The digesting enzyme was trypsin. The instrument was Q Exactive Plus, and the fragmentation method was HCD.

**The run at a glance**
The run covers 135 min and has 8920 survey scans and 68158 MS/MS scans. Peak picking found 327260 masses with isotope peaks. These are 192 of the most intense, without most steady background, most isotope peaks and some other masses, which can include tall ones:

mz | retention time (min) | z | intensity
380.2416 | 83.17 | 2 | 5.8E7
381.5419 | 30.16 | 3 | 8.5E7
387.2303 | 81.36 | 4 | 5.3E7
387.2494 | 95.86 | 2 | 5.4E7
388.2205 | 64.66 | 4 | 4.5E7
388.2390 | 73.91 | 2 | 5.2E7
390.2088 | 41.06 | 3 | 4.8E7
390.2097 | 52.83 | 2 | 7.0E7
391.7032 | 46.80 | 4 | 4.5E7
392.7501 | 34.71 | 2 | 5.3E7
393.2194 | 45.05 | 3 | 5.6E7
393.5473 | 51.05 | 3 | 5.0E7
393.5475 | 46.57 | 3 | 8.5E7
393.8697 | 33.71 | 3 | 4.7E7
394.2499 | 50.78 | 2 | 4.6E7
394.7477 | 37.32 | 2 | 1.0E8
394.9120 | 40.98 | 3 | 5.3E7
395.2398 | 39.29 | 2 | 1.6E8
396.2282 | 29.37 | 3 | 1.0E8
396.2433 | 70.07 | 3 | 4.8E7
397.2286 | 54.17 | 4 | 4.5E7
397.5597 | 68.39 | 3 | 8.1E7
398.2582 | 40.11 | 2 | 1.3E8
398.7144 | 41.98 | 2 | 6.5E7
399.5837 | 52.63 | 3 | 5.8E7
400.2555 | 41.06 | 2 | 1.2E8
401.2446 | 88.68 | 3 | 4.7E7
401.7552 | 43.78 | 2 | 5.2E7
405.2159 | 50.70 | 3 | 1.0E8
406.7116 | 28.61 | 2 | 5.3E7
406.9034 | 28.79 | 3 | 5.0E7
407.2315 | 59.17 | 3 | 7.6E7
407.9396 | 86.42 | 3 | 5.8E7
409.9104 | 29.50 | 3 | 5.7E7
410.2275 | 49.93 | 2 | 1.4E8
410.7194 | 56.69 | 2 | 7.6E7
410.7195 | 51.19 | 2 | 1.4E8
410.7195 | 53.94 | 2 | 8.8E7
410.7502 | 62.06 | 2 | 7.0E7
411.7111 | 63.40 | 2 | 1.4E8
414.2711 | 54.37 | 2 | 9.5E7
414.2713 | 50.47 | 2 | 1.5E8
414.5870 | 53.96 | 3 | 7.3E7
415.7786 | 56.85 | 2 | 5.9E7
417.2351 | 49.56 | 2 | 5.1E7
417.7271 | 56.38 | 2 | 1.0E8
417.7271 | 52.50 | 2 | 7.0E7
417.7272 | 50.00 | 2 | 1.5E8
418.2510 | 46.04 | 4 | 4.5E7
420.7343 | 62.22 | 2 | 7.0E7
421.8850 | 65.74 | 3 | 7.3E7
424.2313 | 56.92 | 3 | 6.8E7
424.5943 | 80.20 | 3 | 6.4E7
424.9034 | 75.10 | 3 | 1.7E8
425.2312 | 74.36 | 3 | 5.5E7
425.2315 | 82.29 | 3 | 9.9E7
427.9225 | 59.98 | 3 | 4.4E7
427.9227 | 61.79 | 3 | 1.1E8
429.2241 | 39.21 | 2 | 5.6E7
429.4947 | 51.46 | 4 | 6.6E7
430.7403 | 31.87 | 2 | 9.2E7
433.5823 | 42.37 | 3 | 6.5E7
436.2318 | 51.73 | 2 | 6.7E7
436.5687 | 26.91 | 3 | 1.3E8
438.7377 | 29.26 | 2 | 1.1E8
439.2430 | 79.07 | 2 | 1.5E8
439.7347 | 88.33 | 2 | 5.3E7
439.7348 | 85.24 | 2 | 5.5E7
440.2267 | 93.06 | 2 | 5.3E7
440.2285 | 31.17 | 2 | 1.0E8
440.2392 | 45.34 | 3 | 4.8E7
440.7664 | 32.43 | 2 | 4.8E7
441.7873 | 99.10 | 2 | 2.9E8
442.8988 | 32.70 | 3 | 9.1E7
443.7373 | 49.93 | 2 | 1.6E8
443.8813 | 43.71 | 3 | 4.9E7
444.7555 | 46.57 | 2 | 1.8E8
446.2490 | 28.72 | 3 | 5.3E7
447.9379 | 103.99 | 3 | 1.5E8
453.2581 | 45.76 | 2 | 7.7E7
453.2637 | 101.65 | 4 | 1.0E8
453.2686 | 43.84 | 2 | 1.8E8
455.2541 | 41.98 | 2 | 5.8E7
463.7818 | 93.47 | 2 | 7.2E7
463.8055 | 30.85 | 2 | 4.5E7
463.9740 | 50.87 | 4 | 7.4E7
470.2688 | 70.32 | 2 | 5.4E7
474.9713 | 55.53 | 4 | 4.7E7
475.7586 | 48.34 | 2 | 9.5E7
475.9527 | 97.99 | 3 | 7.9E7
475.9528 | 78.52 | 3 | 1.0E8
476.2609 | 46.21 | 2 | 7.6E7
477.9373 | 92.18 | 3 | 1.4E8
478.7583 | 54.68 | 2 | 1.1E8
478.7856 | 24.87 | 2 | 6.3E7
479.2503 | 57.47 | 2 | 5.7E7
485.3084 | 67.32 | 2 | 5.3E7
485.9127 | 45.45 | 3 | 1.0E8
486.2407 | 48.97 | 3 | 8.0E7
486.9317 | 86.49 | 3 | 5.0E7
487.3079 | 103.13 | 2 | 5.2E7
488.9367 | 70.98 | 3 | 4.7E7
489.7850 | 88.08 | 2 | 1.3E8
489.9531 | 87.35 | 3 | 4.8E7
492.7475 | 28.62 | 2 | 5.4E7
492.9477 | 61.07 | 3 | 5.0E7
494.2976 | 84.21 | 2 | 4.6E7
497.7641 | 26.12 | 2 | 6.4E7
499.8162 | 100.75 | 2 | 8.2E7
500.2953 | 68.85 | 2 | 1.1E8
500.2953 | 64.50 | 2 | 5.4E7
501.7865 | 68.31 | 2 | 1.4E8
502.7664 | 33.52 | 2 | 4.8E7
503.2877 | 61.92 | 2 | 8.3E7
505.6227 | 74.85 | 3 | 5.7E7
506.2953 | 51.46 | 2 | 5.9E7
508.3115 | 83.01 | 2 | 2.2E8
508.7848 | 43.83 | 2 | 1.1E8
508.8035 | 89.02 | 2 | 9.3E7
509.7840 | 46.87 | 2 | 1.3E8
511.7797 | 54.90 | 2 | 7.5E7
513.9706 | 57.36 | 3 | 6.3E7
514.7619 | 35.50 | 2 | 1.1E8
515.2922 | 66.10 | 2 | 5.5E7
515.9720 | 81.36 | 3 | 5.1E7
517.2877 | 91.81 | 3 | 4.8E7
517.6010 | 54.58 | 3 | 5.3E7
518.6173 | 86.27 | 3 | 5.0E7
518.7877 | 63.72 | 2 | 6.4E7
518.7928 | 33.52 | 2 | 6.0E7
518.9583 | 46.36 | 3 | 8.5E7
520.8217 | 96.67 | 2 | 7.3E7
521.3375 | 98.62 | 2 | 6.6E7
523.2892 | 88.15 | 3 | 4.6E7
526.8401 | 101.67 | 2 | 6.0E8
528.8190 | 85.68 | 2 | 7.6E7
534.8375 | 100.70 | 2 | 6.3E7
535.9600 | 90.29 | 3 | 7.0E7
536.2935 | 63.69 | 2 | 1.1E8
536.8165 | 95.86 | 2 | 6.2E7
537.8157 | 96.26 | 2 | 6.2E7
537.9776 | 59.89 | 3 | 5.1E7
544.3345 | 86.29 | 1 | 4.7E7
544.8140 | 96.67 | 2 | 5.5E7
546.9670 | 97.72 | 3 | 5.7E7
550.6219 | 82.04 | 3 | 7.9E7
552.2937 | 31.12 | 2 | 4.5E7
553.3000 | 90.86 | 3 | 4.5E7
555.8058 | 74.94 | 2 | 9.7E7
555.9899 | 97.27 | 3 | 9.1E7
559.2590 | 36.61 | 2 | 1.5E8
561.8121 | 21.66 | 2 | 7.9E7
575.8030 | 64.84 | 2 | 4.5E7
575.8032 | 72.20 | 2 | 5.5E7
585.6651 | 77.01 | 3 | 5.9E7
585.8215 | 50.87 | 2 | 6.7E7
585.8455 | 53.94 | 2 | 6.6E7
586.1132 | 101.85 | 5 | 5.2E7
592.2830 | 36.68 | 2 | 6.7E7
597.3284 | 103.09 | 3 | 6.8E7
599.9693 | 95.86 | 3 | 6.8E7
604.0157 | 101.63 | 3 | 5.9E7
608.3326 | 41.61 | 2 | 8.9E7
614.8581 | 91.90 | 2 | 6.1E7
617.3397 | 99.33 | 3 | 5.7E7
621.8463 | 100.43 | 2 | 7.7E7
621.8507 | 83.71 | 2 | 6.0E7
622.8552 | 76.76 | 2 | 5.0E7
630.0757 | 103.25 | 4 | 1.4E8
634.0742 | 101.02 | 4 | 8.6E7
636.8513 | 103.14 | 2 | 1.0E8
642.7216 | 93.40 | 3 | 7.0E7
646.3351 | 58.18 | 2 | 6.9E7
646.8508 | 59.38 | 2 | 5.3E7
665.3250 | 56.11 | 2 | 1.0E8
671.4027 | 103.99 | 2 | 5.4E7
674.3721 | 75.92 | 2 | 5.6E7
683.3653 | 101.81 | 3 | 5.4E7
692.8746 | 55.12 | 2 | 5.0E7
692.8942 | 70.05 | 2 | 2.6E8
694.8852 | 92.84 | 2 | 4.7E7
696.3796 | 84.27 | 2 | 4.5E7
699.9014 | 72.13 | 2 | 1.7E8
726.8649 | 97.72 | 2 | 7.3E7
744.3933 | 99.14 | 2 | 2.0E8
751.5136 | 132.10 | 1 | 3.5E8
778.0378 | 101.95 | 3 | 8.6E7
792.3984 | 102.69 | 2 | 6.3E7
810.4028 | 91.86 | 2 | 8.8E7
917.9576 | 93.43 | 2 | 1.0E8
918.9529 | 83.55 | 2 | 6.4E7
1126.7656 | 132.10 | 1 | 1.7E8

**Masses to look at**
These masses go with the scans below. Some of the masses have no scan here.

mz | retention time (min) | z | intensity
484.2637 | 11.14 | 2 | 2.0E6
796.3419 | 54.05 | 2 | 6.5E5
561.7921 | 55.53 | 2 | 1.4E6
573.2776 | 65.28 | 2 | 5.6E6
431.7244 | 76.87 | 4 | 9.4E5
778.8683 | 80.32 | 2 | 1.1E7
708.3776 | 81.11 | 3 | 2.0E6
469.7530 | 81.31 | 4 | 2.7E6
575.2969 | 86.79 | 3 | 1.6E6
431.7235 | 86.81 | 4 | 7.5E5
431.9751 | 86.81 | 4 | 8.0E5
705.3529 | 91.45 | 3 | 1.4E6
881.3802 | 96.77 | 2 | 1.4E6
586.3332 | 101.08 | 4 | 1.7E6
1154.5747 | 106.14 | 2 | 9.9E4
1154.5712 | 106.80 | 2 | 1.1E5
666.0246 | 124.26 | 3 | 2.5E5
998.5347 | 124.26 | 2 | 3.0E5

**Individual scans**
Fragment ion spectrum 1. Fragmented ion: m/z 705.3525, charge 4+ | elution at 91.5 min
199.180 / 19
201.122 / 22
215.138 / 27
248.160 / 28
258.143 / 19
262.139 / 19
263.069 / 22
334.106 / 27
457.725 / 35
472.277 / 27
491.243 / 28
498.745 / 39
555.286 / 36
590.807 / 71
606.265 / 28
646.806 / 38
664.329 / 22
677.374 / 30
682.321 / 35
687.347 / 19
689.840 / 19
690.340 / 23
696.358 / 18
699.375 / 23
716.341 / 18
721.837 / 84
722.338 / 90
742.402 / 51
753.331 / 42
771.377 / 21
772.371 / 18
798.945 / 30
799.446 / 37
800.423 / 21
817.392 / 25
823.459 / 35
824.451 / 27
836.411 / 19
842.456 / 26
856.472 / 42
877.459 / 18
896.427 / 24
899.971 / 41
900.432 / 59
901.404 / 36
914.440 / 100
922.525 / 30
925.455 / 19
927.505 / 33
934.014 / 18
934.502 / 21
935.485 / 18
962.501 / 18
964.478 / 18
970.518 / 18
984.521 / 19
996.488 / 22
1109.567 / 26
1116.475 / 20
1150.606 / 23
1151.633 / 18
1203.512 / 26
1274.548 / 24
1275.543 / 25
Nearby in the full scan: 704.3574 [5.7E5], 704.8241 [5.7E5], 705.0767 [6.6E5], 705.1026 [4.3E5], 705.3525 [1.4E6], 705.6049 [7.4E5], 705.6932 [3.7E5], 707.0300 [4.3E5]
Putative peptide: HHQTYVNNLNAALEGAGLPTDEPVEK isolated at M+1
Probability: 0.60
Alternatives: another sequence or form, probability 0.40
Fragment annotation: 258.143 y2-H2O, 457.725 y8(2+), 472.277 y4, 646.806 b11(2+), 682.321 b12(2+), 716.341 y6, 817.392 y7, 896.427 y8-H2O, 914.440 y8

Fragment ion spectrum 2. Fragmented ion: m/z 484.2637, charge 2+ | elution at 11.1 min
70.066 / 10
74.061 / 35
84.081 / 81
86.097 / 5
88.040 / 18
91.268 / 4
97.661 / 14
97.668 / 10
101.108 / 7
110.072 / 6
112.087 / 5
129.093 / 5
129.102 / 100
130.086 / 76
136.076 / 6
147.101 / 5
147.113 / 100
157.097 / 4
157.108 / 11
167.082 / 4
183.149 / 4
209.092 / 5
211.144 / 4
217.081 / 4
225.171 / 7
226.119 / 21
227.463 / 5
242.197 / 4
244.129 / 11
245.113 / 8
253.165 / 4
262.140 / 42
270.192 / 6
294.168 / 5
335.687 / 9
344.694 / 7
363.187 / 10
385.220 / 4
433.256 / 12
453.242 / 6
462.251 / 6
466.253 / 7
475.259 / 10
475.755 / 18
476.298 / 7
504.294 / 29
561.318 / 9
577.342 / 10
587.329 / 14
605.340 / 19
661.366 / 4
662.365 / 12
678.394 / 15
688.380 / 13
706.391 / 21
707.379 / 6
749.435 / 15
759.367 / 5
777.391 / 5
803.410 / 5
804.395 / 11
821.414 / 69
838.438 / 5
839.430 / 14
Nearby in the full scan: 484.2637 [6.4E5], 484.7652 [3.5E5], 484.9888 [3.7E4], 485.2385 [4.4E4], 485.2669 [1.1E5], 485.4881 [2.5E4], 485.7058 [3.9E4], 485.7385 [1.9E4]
Putative peptide: RIYATTDK
Probability: 0.99
Alternatives: none found
Fragment annotation: 74.061 Imm-T, 84.081 Imm-K-NH3, 86.097 Imm-L/I, 88.040 Imm-D, 101.108 Imm-K, 112.087 Imm-R-NH3, 129.102 y1-H2O, 130.086 y1-NH3, 136.076 Imm-Y, 147.113 y1, 217.081 int. TD, 242.197 a2, 244.129 y2-H2O, 245.113 y2-NH3, 253.165 b2-NH3, 262.140 y2, 270.192 b2, 294.168 b5-H2O(2+), 344.694 b6-H2O(2+), 363.187 y3, 433.256 b3, 475.259 precursor-H2O(2+), 475.755 precursor-NH3(2+), 476.298 a4, 504.294 b4, 577.342 a5, 587.329 b5-H2O, 605.340 b5, 678.394 a6, 688.380 b6-H2O, 706.391 b6, 803.410 b7-H2O, 804.395 b7-NH3, 821.414 b7

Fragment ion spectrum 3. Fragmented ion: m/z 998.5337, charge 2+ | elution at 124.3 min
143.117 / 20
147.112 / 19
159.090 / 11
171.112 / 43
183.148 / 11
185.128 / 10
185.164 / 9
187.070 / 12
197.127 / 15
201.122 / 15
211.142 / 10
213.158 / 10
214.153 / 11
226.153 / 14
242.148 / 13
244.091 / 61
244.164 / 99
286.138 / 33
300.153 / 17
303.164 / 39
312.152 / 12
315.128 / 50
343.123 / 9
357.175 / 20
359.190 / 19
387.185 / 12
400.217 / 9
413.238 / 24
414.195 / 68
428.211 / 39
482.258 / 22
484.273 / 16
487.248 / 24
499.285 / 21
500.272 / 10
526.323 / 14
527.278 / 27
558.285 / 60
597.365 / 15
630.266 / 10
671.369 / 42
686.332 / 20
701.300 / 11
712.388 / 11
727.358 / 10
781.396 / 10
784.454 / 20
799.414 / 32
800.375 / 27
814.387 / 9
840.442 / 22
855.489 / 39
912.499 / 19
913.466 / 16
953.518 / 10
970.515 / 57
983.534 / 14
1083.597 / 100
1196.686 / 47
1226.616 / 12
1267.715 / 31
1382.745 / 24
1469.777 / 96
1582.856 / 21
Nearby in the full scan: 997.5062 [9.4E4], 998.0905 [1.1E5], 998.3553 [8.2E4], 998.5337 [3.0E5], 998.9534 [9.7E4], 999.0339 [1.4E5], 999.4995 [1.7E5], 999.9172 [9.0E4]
Putative peptide: VADQISDAILDALLAQDPK
Probability: 0.99
Alternatives: none found
Fragment annotation: 143.117 a2, 147.112 y1, 171.112 b2, 185.128 int. AI, 187.070 int. AD, 201.122 int. IS, 214.153 int. QI-CO, 226.153 y2-H2O, 242.148 int. QI, 244.091 int. DQ, 244.164 y2, 286.138 b3, 300.153 int. DAI, 315.128 int. ADQ, 357.175 int. DQI, 359.190 y3, 387.185 int. ISDA, 413.238 int. DAIL, 414.195 b4, 428.211 int. ADQI, 487.248 y4, 499.285 a5, 527.278 b5, 558.285 y5, 671.369 y6, 784.454 y7, 800.375 b8, 855.489 y8, 970.515 y9, 1083.597 y10, 1196.686 y11, 1267.715 y12, 1382.745 y13, 1469.777 y14, 1582.856 y15

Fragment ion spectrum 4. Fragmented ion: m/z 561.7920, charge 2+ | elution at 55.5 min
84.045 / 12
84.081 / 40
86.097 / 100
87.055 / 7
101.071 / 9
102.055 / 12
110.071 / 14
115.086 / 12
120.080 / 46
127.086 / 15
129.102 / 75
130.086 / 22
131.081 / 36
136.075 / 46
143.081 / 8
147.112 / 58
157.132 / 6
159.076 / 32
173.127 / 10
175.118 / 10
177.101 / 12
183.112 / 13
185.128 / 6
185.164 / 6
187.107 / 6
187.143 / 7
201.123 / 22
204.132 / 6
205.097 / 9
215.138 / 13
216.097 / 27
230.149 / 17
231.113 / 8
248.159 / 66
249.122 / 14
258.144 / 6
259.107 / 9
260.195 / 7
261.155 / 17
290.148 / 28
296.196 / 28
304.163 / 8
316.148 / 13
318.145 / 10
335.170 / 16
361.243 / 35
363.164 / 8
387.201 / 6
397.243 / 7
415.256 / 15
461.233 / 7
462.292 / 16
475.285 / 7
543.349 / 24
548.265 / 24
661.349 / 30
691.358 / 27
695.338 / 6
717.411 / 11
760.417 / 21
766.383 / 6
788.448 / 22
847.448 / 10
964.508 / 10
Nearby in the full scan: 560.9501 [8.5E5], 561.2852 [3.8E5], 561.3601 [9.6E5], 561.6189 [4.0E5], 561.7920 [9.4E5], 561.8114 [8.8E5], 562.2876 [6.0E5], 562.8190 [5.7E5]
Putative peptide: SAGFVLSAENK
Probability: 0.99
Alternatives: none found
Fragment annotation: 84.045 Imm-E-H2O, 84.081 Imm-K-NH3, 86.097 Imm-L/I, 87.055 Imm-N, 102.055 Imm-E, 120.080 Imm-F, 129.102 y1-H2O, 130.086 y1-NH3, 131.081 a2, 147.112 y1, 159.076 b2, 216.097 b3, 261.155 y2, 304.163 int. GFV, 335.170 a4, 363.164 b4, 461.233 y4, 548.265 y5, 661.349 y6, 760.417 y7, 964.508 y9

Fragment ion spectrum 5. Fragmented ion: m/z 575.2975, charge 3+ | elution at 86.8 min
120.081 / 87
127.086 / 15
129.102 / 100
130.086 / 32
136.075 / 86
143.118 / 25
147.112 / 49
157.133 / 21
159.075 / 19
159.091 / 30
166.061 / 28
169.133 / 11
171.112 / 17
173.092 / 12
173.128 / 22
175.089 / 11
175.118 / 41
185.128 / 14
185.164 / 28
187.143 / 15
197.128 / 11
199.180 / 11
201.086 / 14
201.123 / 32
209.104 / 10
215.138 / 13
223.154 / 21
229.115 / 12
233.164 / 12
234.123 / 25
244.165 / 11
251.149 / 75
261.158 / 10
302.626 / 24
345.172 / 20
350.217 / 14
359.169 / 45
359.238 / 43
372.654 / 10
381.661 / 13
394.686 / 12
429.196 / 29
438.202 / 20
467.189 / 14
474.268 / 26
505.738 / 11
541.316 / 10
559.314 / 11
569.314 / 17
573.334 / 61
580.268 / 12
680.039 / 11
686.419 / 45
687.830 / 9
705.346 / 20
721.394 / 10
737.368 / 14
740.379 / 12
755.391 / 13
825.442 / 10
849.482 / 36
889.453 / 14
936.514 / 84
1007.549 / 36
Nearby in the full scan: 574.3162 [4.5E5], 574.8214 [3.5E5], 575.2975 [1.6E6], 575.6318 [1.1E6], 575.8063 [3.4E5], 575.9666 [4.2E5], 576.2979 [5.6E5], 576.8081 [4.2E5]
Putative peptide: LHVDDHASYIVDLAR
Probability: 0.99
Alternatives: none found
Fragment annotation: 136.075 Imm-Y, 157.133 int. LA-CO, 159.075 int. AS, 175.118 y1, 185.128 int. LA, 209.104 int. HA, 223.154 a2, 251.149 b2, 350.217 b3, 359.169 b6(2+), 359.238 y3, 394.686 b7(2+), 429.196 b8-H2O(2+), 438.202 b8(2+), 467.189 int. HVDD, 474.268 y4, 573.334 y5, 580.268 b5, 686.419 y6, 687.830 y12(2+), 737.368 y13(2+), 849.482 y7, 936.514 y8, 1007.549 y9

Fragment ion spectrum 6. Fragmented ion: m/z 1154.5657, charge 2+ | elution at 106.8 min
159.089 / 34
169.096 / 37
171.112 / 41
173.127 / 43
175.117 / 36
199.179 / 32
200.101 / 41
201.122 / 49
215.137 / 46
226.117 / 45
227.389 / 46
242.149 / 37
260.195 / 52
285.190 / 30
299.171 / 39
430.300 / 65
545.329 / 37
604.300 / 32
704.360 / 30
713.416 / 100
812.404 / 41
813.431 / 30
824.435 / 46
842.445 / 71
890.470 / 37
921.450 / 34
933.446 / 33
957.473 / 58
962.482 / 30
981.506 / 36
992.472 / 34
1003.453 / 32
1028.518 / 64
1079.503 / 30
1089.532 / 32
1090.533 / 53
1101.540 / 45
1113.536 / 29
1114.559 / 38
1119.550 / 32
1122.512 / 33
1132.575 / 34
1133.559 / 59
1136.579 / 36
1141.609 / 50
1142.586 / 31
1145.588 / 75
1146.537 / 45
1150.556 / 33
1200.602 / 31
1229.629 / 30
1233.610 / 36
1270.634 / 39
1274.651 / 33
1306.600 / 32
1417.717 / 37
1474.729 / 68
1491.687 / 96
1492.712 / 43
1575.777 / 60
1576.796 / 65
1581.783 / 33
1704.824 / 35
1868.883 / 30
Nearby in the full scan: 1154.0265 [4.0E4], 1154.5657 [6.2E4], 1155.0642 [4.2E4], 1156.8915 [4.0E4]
Putative peptide: AAGLQYETGFEIADEPADGIIK
Probability: 0.99
Alternatives: none found
Fragment annotation: 200.101 b3, 242.149 int. AGL, 260.195 y2, 299.171 int. GLQ, 430.300 y4, 545.329 y5, 604.300 b6, 713.416 y7, 824.435 y8-H2O, 842.445 y8, 957.473 y9, 1028.518 y10, 1141.609 y11, 1270.634 y12, 1417.717 y13, 1474.729 y14, 1575.777 y15, 1704.824 y16

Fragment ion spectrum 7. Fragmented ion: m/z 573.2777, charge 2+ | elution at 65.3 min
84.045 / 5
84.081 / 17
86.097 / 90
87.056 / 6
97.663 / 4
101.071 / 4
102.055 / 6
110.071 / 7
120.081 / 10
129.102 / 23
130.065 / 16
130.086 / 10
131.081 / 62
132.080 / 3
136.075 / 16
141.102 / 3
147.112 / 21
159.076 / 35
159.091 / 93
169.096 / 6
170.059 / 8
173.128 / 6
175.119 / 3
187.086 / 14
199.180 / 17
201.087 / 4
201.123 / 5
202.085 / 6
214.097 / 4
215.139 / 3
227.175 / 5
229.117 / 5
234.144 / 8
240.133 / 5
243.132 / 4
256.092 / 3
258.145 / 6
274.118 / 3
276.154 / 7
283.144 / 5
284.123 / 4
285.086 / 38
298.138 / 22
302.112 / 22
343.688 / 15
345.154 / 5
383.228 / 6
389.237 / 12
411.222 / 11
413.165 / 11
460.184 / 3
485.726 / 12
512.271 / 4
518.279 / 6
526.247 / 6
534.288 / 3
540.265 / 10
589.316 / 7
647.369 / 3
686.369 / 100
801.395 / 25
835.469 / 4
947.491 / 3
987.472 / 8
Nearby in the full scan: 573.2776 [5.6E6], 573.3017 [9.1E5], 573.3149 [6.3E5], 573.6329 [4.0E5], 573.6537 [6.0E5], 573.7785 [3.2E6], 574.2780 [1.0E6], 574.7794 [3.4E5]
Putative peptide: SAWDPAEIEK
Probability: 0.99
Alternatives: none found
Fragment annotation: 84.045 Imm-E-H2O, 84.081 Imm-K-NH3, 86.097 Imm-L/I, 102.055 Imm-E, 129.102 y1-H2O, 130.086 y1-NH3, 131.081 a2, 141.102 int. PA-CO, 147.112 y1, 159.076 b2, 159.091 Imm-W, 169.096 int. PA, 201.087 int. AE, 215.139 int. EI-CO, 243.132 int. EI, 258.145 y2-H2O, 274.118 int. WD-CO, 276.154 y2, 284.123 int. DPA, 298.138 int. PAE, 302.112 int. WD, 343.688 y6(2+), 345.154 b3, 389.237 y3, 411.222 int. PAEI, 413.165 int. DPAE, 460.184 b4, 485.726 y8-NH3(2+), 518.279 y4, 540.265 int. PAEIE, 589.316 y5, 686.369 y6, 801.395 y7, 987.472 y8

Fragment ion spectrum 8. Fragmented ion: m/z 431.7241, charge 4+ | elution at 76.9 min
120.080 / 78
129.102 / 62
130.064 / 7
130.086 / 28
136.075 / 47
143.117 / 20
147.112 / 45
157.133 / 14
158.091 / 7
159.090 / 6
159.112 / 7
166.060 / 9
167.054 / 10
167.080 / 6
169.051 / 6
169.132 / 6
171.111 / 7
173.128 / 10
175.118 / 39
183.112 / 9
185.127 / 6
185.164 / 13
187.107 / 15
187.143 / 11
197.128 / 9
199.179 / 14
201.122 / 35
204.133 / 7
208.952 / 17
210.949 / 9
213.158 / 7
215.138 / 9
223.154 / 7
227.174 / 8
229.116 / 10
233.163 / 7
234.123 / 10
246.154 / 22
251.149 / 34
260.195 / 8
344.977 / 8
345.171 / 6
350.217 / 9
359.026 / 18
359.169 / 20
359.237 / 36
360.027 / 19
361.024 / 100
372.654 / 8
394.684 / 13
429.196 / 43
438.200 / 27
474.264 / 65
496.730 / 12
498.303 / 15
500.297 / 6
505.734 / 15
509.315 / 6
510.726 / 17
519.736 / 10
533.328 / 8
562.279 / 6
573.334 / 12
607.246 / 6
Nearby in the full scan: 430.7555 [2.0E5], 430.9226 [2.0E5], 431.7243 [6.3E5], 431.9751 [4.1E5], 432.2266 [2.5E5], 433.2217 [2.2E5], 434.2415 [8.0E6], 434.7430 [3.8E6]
The same neutral mass as scan 5, in a different charge state, but 10 min earlier. Shared peaks include that scan's b3, b6(2+), b7(2+), b8(2+), y1, y3, y4 and y5.
Putative peptide: LHVDDHASYIVDLAR
Probability: 0.99
Alternatives: none found
Fragment annotation: 136.075 Imm-Y, 158.091 y1-NH3, 175.118 y1, 223.154 a2, 246.154 y2, 251.149 b2, 350.217 b3, 359.169 b6(2+), 359.237 y3, 394.684 b7(2+), 429.196 b8-H2O(2+), 438.200 b8(2+), 474.264 y4, 510.726 b9-H2O(2+), 519.736 b9(2+), 573.334 y5

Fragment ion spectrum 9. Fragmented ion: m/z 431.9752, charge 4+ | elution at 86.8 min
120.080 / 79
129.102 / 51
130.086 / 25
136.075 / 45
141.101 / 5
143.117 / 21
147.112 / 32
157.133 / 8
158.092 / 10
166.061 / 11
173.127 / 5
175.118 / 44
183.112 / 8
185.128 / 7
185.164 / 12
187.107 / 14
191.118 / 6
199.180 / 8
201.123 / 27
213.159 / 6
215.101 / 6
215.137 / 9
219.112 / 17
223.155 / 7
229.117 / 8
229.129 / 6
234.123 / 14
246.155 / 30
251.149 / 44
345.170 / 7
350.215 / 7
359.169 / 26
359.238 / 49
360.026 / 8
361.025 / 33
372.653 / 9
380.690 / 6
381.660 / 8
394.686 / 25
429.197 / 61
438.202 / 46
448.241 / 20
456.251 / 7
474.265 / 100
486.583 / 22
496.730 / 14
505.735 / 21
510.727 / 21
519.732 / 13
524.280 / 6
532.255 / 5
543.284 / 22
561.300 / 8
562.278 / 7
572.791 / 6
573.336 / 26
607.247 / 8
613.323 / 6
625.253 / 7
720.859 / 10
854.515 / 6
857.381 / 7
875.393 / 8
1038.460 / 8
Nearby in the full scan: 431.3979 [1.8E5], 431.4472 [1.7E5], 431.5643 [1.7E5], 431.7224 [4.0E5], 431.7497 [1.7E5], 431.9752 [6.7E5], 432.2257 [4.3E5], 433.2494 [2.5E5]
Putative peptide: LHVDDHASYIVDLAR isolated at M+1
Probability: 0.99
Alternatives: none found
Fragment annotation: 136.075 Imm-Y, 157.133 int. LA-CO, 158.092 y1-NH3, 175.118 y1, 185.128 int. LA, 185.164 int. IV-CO, 187.107 int. VD-CO, 201.123 int. DL-CO, 213.159 int. IV, 215.101 int. VD, 223.155 a2, 229.117 int. DL, 229.129 y2-NH3, 246.155 y2, 251.149 b2, 350.215 b3, 359.169 b6(2+), 359.238 y3, 394.686 b7(2+), 429.197 b8-H2O(2+), 438.202 b8(2+), 456.251 y4-H2O, 474.265 y4, 510.727 b9-H2O(2+), 519.732 b9(2+), 573.336 y5, 857.381 b8-H2O, 875.393 b8, 1038.460 b9

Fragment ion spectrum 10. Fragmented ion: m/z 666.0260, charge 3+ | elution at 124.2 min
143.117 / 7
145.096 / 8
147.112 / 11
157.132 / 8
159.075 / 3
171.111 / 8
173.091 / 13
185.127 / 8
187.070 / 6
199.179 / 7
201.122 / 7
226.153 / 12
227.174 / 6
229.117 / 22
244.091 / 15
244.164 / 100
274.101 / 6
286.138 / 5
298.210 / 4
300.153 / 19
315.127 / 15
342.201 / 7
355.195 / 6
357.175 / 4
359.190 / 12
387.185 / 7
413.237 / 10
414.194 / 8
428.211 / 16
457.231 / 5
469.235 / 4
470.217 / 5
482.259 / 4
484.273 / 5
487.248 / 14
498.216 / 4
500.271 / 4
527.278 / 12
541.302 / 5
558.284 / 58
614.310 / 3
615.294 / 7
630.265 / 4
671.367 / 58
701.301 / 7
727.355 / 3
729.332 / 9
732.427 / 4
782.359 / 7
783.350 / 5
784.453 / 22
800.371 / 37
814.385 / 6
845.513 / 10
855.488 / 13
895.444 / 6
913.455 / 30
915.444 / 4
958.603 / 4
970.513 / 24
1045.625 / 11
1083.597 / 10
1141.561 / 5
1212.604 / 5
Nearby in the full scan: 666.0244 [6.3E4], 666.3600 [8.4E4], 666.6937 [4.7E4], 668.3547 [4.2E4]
The same neutral mass as scan 3, at another charge and at about the same time. The peaks in common include scan 3's y3, y4, y5, y6, y7, y8, y9 and y10.
Putative peptide: VADQISDAILDALLAQDPK
Probability: 0.99
Alternatives: none found
Fragment annotation: 143.117 a2, 147.112 y1, 157.132 int. AI-CO, 159.075 int. AD-CO, 171.111 b2, 185.127 int. AI, 187.070 int. AD, 199.179 int. IL-CO, 201.122 int. IS, 226.153 y2-H2O, 227.174 int. IL, 229.117 int. LD, 244.091 int. DQ, 244.164 y2, 274.101 int. SDA, 286.138 b3, 298.210 int. AIL, 300.153 int. DAI, 315.127 int. ADQ, 342.201 int. ILD, 357.175 int. DQI, 359.190 y3, 387.185 int. ISDA, 413.237 int. DAIL, 414.194 b4, 428.211 int. ADQI, 469.235 y4-H2O, 470.217 y4-NH3, 487.248 y4, 527.278 b5, 558.284 y5, 614.310 b6, 671.367 y6, 729.332 b7, 782.359 b8-H2O, 783.350 b8-NH3, 784.453 y7, 800.371 b8, 855.488 y8, 895.444 b9-H2O, 913.455 b9, 970.513 y9, 1083.597 y10, 1141.561 b11, 1212.604 b12

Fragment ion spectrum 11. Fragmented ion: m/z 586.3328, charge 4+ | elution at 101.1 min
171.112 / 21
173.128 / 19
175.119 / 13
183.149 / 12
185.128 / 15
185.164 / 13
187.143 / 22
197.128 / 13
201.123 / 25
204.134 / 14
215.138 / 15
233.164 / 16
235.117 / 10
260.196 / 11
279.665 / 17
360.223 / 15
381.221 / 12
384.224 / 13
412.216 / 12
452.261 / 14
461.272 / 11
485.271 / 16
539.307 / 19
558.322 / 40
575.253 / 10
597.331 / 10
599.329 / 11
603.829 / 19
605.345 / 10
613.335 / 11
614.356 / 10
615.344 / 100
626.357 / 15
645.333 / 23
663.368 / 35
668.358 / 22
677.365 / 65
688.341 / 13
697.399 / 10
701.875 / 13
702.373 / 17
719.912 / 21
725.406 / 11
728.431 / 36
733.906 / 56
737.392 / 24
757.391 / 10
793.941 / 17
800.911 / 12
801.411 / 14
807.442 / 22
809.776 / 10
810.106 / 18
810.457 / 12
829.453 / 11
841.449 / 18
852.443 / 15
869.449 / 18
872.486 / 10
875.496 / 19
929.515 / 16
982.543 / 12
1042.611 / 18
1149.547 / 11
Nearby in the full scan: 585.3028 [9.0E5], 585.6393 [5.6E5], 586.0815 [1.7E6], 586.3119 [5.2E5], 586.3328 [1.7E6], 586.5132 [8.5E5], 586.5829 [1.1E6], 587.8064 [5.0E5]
Putative peptide: AGLKDPNRPIGSFIFLGPTGVGK isolated at M+1
Probability: 0.90
Alternatives: none found
Fragment annotation: 171.112 int. GL, 204.134 y2, 279.665 y6(2+), 360.223 y4, 412.216 int. PTGVG, 461.272 y5, 485.271 b5, 558.322 y6, 597.331 y7-H2O, 603.829 b12(2+), 615.344 y7, 668.358 b13-H2O(2+), 677.365 b13(2+), 728.431 y8, 733.906 b14(2+), 807.442 b15(2+), 875.496 y9, 982.543 b19-H2O(2+)

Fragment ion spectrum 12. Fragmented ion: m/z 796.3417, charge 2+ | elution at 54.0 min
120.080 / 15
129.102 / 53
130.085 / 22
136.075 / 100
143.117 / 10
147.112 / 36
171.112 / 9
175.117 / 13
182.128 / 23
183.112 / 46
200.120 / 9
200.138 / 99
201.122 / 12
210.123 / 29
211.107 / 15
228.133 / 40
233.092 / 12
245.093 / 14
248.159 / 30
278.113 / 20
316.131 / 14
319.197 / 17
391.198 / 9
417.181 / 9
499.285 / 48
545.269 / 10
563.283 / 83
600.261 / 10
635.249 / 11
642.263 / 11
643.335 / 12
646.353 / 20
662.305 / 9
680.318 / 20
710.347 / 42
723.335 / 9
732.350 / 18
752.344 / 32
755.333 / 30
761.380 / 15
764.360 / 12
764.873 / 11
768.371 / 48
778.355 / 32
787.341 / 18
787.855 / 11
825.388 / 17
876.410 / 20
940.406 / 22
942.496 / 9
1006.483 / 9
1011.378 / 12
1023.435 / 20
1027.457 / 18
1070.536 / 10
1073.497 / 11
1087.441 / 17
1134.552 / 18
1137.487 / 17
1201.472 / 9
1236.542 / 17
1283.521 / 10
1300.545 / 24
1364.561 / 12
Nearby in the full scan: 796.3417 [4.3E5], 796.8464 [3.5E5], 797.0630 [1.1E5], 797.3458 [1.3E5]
Putative peptide: QVYNM(ox)DDFPM(ox)ATK
Probability: 0.99
Alternatives: none found
Fragment annotation: 120.080 Imm-F, 129.102 y1-H2O, 130.085 y1-NH3, 136.075 Imm-Y, 147.112 y1, 200.138 a2, 210.123 b2-H2O, 211.107 b2-NH3, 228.133 b2, 245.093 int. PM(ox), 248.159 y2, 278.113 int. YN, 316.131 int. PM(ox)A, 319.197 y3, 391.198 b3, 417.181 int. PM(ox)AT, 499.285 y5-CH4SO, 545.269 y5-H2O, 563.283 y5, 635.249 b5-NH3, 646.353 y6-CH4SO, 710.347 y6, 761.380 y7-CH4SO, 787.341 precursor-H2O(2+), 825.388 y7, 876.410 y8-CH4SO, 940.406 y8, 1011.378 b8-H2O, 1023.435 y9-CH4SO, 1087.441 y9, 1137.487 y10-CH4SO, 1201.472 y10, 1300.545 y11-CH4SO, 1364.561 y11

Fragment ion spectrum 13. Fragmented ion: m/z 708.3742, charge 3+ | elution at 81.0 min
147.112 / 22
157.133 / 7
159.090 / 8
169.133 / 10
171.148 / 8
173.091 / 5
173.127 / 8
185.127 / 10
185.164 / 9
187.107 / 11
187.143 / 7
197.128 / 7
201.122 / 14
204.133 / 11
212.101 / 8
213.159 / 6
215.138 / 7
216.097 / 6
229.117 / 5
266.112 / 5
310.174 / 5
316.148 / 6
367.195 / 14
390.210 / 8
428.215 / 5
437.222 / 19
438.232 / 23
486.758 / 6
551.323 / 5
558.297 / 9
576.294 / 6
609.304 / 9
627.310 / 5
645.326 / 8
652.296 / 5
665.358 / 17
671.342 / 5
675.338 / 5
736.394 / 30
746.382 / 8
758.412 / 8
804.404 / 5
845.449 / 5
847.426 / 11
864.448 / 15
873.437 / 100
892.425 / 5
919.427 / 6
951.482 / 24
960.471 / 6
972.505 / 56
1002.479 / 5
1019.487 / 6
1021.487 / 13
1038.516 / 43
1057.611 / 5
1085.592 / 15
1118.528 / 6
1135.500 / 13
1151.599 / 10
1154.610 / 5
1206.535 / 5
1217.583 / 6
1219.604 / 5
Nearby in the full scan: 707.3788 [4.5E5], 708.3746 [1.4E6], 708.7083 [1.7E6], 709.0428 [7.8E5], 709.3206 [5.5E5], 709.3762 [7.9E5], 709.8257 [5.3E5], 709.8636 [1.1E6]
Putative peptide: TTRAQSLDVLSSQANIAGYK
Probability: 0.99
Alternatives: none found
Fragment annotation: 147.112 y1, 157.133 int. IA-CO, 173.127 int. SL-CO, 185.127 int. IA, 185.164 int. VL-CO, 201.122 int. SL, 213.159 int. VL, 216.097 int. QS, 229.117 int. LD, 310.174 y2, 316.148 int. SLD, 367.195 y3, 428.215 b8-H2O(2+), 437.222 b8(2+), 438.232 y4, 486.758 b9(2+), 558.297 b5, 645.326 b6, 665.358 y6, 736.394 y7, 758.412 b7, 864.448 y8, 873.437 b8, 951.482 y9, 972.505 b9, 1021.487 y10-NH3, 1038.516 y10, 1085.592 b10, 1151.599 y11, 1154.610 b11-H2O

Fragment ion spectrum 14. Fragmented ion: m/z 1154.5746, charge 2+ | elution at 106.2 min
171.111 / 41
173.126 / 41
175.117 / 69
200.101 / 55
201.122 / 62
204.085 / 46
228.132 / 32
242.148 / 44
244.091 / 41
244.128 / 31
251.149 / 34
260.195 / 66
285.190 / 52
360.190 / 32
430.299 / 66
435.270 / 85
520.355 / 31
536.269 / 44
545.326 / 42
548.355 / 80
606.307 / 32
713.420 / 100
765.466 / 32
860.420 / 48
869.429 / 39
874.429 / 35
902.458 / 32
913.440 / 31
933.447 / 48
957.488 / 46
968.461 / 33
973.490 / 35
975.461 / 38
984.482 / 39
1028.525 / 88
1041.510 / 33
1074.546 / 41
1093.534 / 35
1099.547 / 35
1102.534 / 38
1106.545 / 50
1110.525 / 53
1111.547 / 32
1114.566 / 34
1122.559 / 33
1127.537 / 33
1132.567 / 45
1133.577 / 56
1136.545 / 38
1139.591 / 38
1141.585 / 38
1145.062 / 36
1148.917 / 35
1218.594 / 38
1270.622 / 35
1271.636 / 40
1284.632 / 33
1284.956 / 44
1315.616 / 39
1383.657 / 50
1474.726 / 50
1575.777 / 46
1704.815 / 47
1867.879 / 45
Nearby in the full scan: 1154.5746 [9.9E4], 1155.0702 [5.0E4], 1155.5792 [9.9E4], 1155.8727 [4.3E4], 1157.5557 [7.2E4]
Same precursor as scan 6. Shared peaks include scan 6's y4, y5, y7, y9, y10, y14, y15 and y16.
Putative peptide: AAGLQYETGFEIADEPADGIIK
Probability: 0.99
Alternatives: none found
Fragment annotation: 200.101 b3, 242.148 int. AGL, 244.091 int. ADG, 260.195 y2, 430.299 y4, 545.326 y5, 713.420 y7, 957.488 y9, 1028.525 y10, 1110.525 y21-NH3(2+), 1474.726 y14, 1575.777 y15, 1704.815 y16, 1867.879 y17

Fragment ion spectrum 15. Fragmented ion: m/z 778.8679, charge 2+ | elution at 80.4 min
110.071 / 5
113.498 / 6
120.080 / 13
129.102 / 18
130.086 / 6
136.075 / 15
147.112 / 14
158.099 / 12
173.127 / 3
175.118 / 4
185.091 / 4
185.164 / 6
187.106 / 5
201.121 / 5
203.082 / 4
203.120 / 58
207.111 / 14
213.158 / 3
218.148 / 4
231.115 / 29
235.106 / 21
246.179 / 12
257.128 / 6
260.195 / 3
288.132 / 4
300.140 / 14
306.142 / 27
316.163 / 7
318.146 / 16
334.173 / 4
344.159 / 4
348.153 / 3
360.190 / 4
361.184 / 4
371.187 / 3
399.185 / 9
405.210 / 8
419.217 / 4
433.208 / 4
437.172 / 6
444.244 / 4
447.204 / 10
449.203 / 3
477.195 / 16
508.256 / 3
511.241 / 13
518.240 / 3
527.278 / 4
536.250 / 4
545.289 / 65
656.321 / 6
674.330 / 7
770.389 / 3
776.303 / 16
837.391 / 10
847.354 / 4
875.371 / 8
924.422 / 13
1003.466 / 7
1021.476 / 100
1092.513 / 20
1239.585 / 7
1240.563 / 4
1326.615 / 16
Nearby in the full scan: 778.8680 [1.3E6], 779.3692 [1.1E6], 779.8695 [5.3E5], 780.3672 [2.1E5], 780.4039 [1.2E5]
Putative peptide: MVSFAPSYEPSDVK
Probability: 0.99
Alternatives: none found
Fragment annotation: 120.080 Imm-F, 129.102 y1-H2O, 130.086 y1-NH3, 136.075 Imm-Y, 147.112 y1, 185.091 int. PS, 187.106 int. VS, 203.120 a2, 207.111 int. SF-CO, 231.115 b2, 235.106 int. SF, 246.179 y2, 288.132 int. SFA-H2O, 306.142 int. SFA, 316.163 int. FAP, 318.146 b3, 334.173 int. VSF, 348.153 int. PSY, 399.185 int. PSDV, 405.210 int. VSFA, 447.204 b4-H2O, 477.195 int. PSYE, 508.256 a5, 511.241 y9(2+), 518.240 b5-H2O, 527.278 y5-H2O, 536.250 b5, 545.289 y5, 656.321 y6-H2O, 674.330 y6, 837.391 y7, 924.422 y8, 1003.466 y9-H2O, 1021.476 y9, 1092.513 y10, 1239.585 y11, 1326.615 y12

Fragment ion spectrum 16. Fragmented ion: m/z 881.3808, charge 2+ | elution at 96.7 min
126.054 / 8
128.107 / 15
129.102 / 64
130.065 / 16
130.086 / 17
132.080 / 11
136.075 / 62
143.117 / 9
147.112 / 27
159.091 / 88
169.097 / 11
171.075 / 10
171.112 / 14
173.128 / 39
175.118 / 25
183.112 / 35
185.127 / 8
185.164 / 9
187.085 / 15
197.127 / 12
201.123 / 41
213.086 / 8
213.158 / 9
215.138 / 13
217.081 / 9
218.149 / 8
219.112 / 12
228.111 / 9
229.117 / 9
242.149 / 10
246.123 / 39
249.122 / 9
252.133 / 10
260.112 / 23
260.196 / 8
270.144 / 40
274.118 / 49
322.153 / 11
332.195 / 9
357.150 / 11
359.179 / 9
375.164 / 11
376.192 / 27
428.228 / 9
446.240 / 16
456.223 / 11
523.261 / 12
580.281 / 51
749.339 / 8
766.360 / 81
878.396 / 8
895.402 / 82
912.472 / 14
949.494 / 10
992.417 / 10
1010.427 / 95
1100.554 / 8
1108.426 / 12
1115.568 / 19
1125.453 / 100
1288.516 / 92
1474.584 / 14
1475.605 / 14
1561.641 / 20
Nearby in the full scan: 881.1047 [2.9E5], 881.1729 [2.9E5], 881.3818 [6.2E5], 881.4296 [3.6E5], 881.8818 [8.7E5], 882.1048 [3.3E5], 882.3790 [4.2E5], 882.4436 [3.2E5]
Putative peptide: VTSWYDN(deam)EWGFSNR
Probability: 0.99
Alternatives: none found
Fragment annotation: 136.075 Imm-Y, 159.091 Imm-W, 173.128 a2, 175.118 y1, 183.112 b2-H2O, 201.123 b2, 246.123 int. SW-CO, 270.144 b3-H2O, 274.118 int. SW, 375.164 int. TSW, 376.192 y3, 456.223 b4-H2O, 523.261 y4, 580.281 y5, 749.339 y6-NH3, 766.360 y6, 895.402 y7, 992.417 y8-H2O, 1010.427 y8, 1108.426 y9-NH3, 1125.453 y9, 1288.516 y10, 1474.584 y11

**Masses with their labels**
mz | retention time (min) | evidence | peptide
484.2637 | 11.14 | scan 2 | RIYATTDK
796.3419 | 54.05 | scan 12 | QVYNM(ox)DDFPM(ox)ATK
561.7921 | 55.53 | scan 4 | SAGFVLSAENK
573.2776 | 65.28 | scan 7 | SAWDPAEIEK
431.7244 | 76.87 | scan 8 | LHVDDHASYIVDLAR
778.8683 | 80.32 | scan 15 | MVSFAPSYEPSDVK
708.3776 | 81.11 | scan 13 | TTRAQSLDVLSSQANIAGYK
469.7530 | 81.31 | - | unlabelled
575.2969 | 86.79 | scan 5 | LHVDDHASYIVDLAR
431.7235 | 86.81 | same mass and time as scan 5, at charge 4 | LHVDDHASYIVDLAR
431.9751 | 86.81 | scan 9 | LHVDDHASYIVDLAR isolated at M+1
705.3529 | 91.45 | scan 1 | HHQTYVNNLNAALEGAGLPTDEPVEK isolated at M+1 (uncertain)
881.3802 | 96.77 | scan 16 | VTSWYDN(deam)EWGFSNR
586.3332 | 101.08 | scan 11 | AGLKDPNRPIGSFIFLGPTGVGK isolated at M+1
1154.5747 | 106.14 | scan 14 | AAGLQYETGFEIADEPADGIIK
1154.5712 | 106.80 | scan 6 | AAGLQYETGFEIADEPADGIIK
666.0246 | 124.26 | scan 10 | VADQISDAILDALLAQDPK
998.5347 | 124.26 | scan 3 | VADQISDAILDALLAQDPK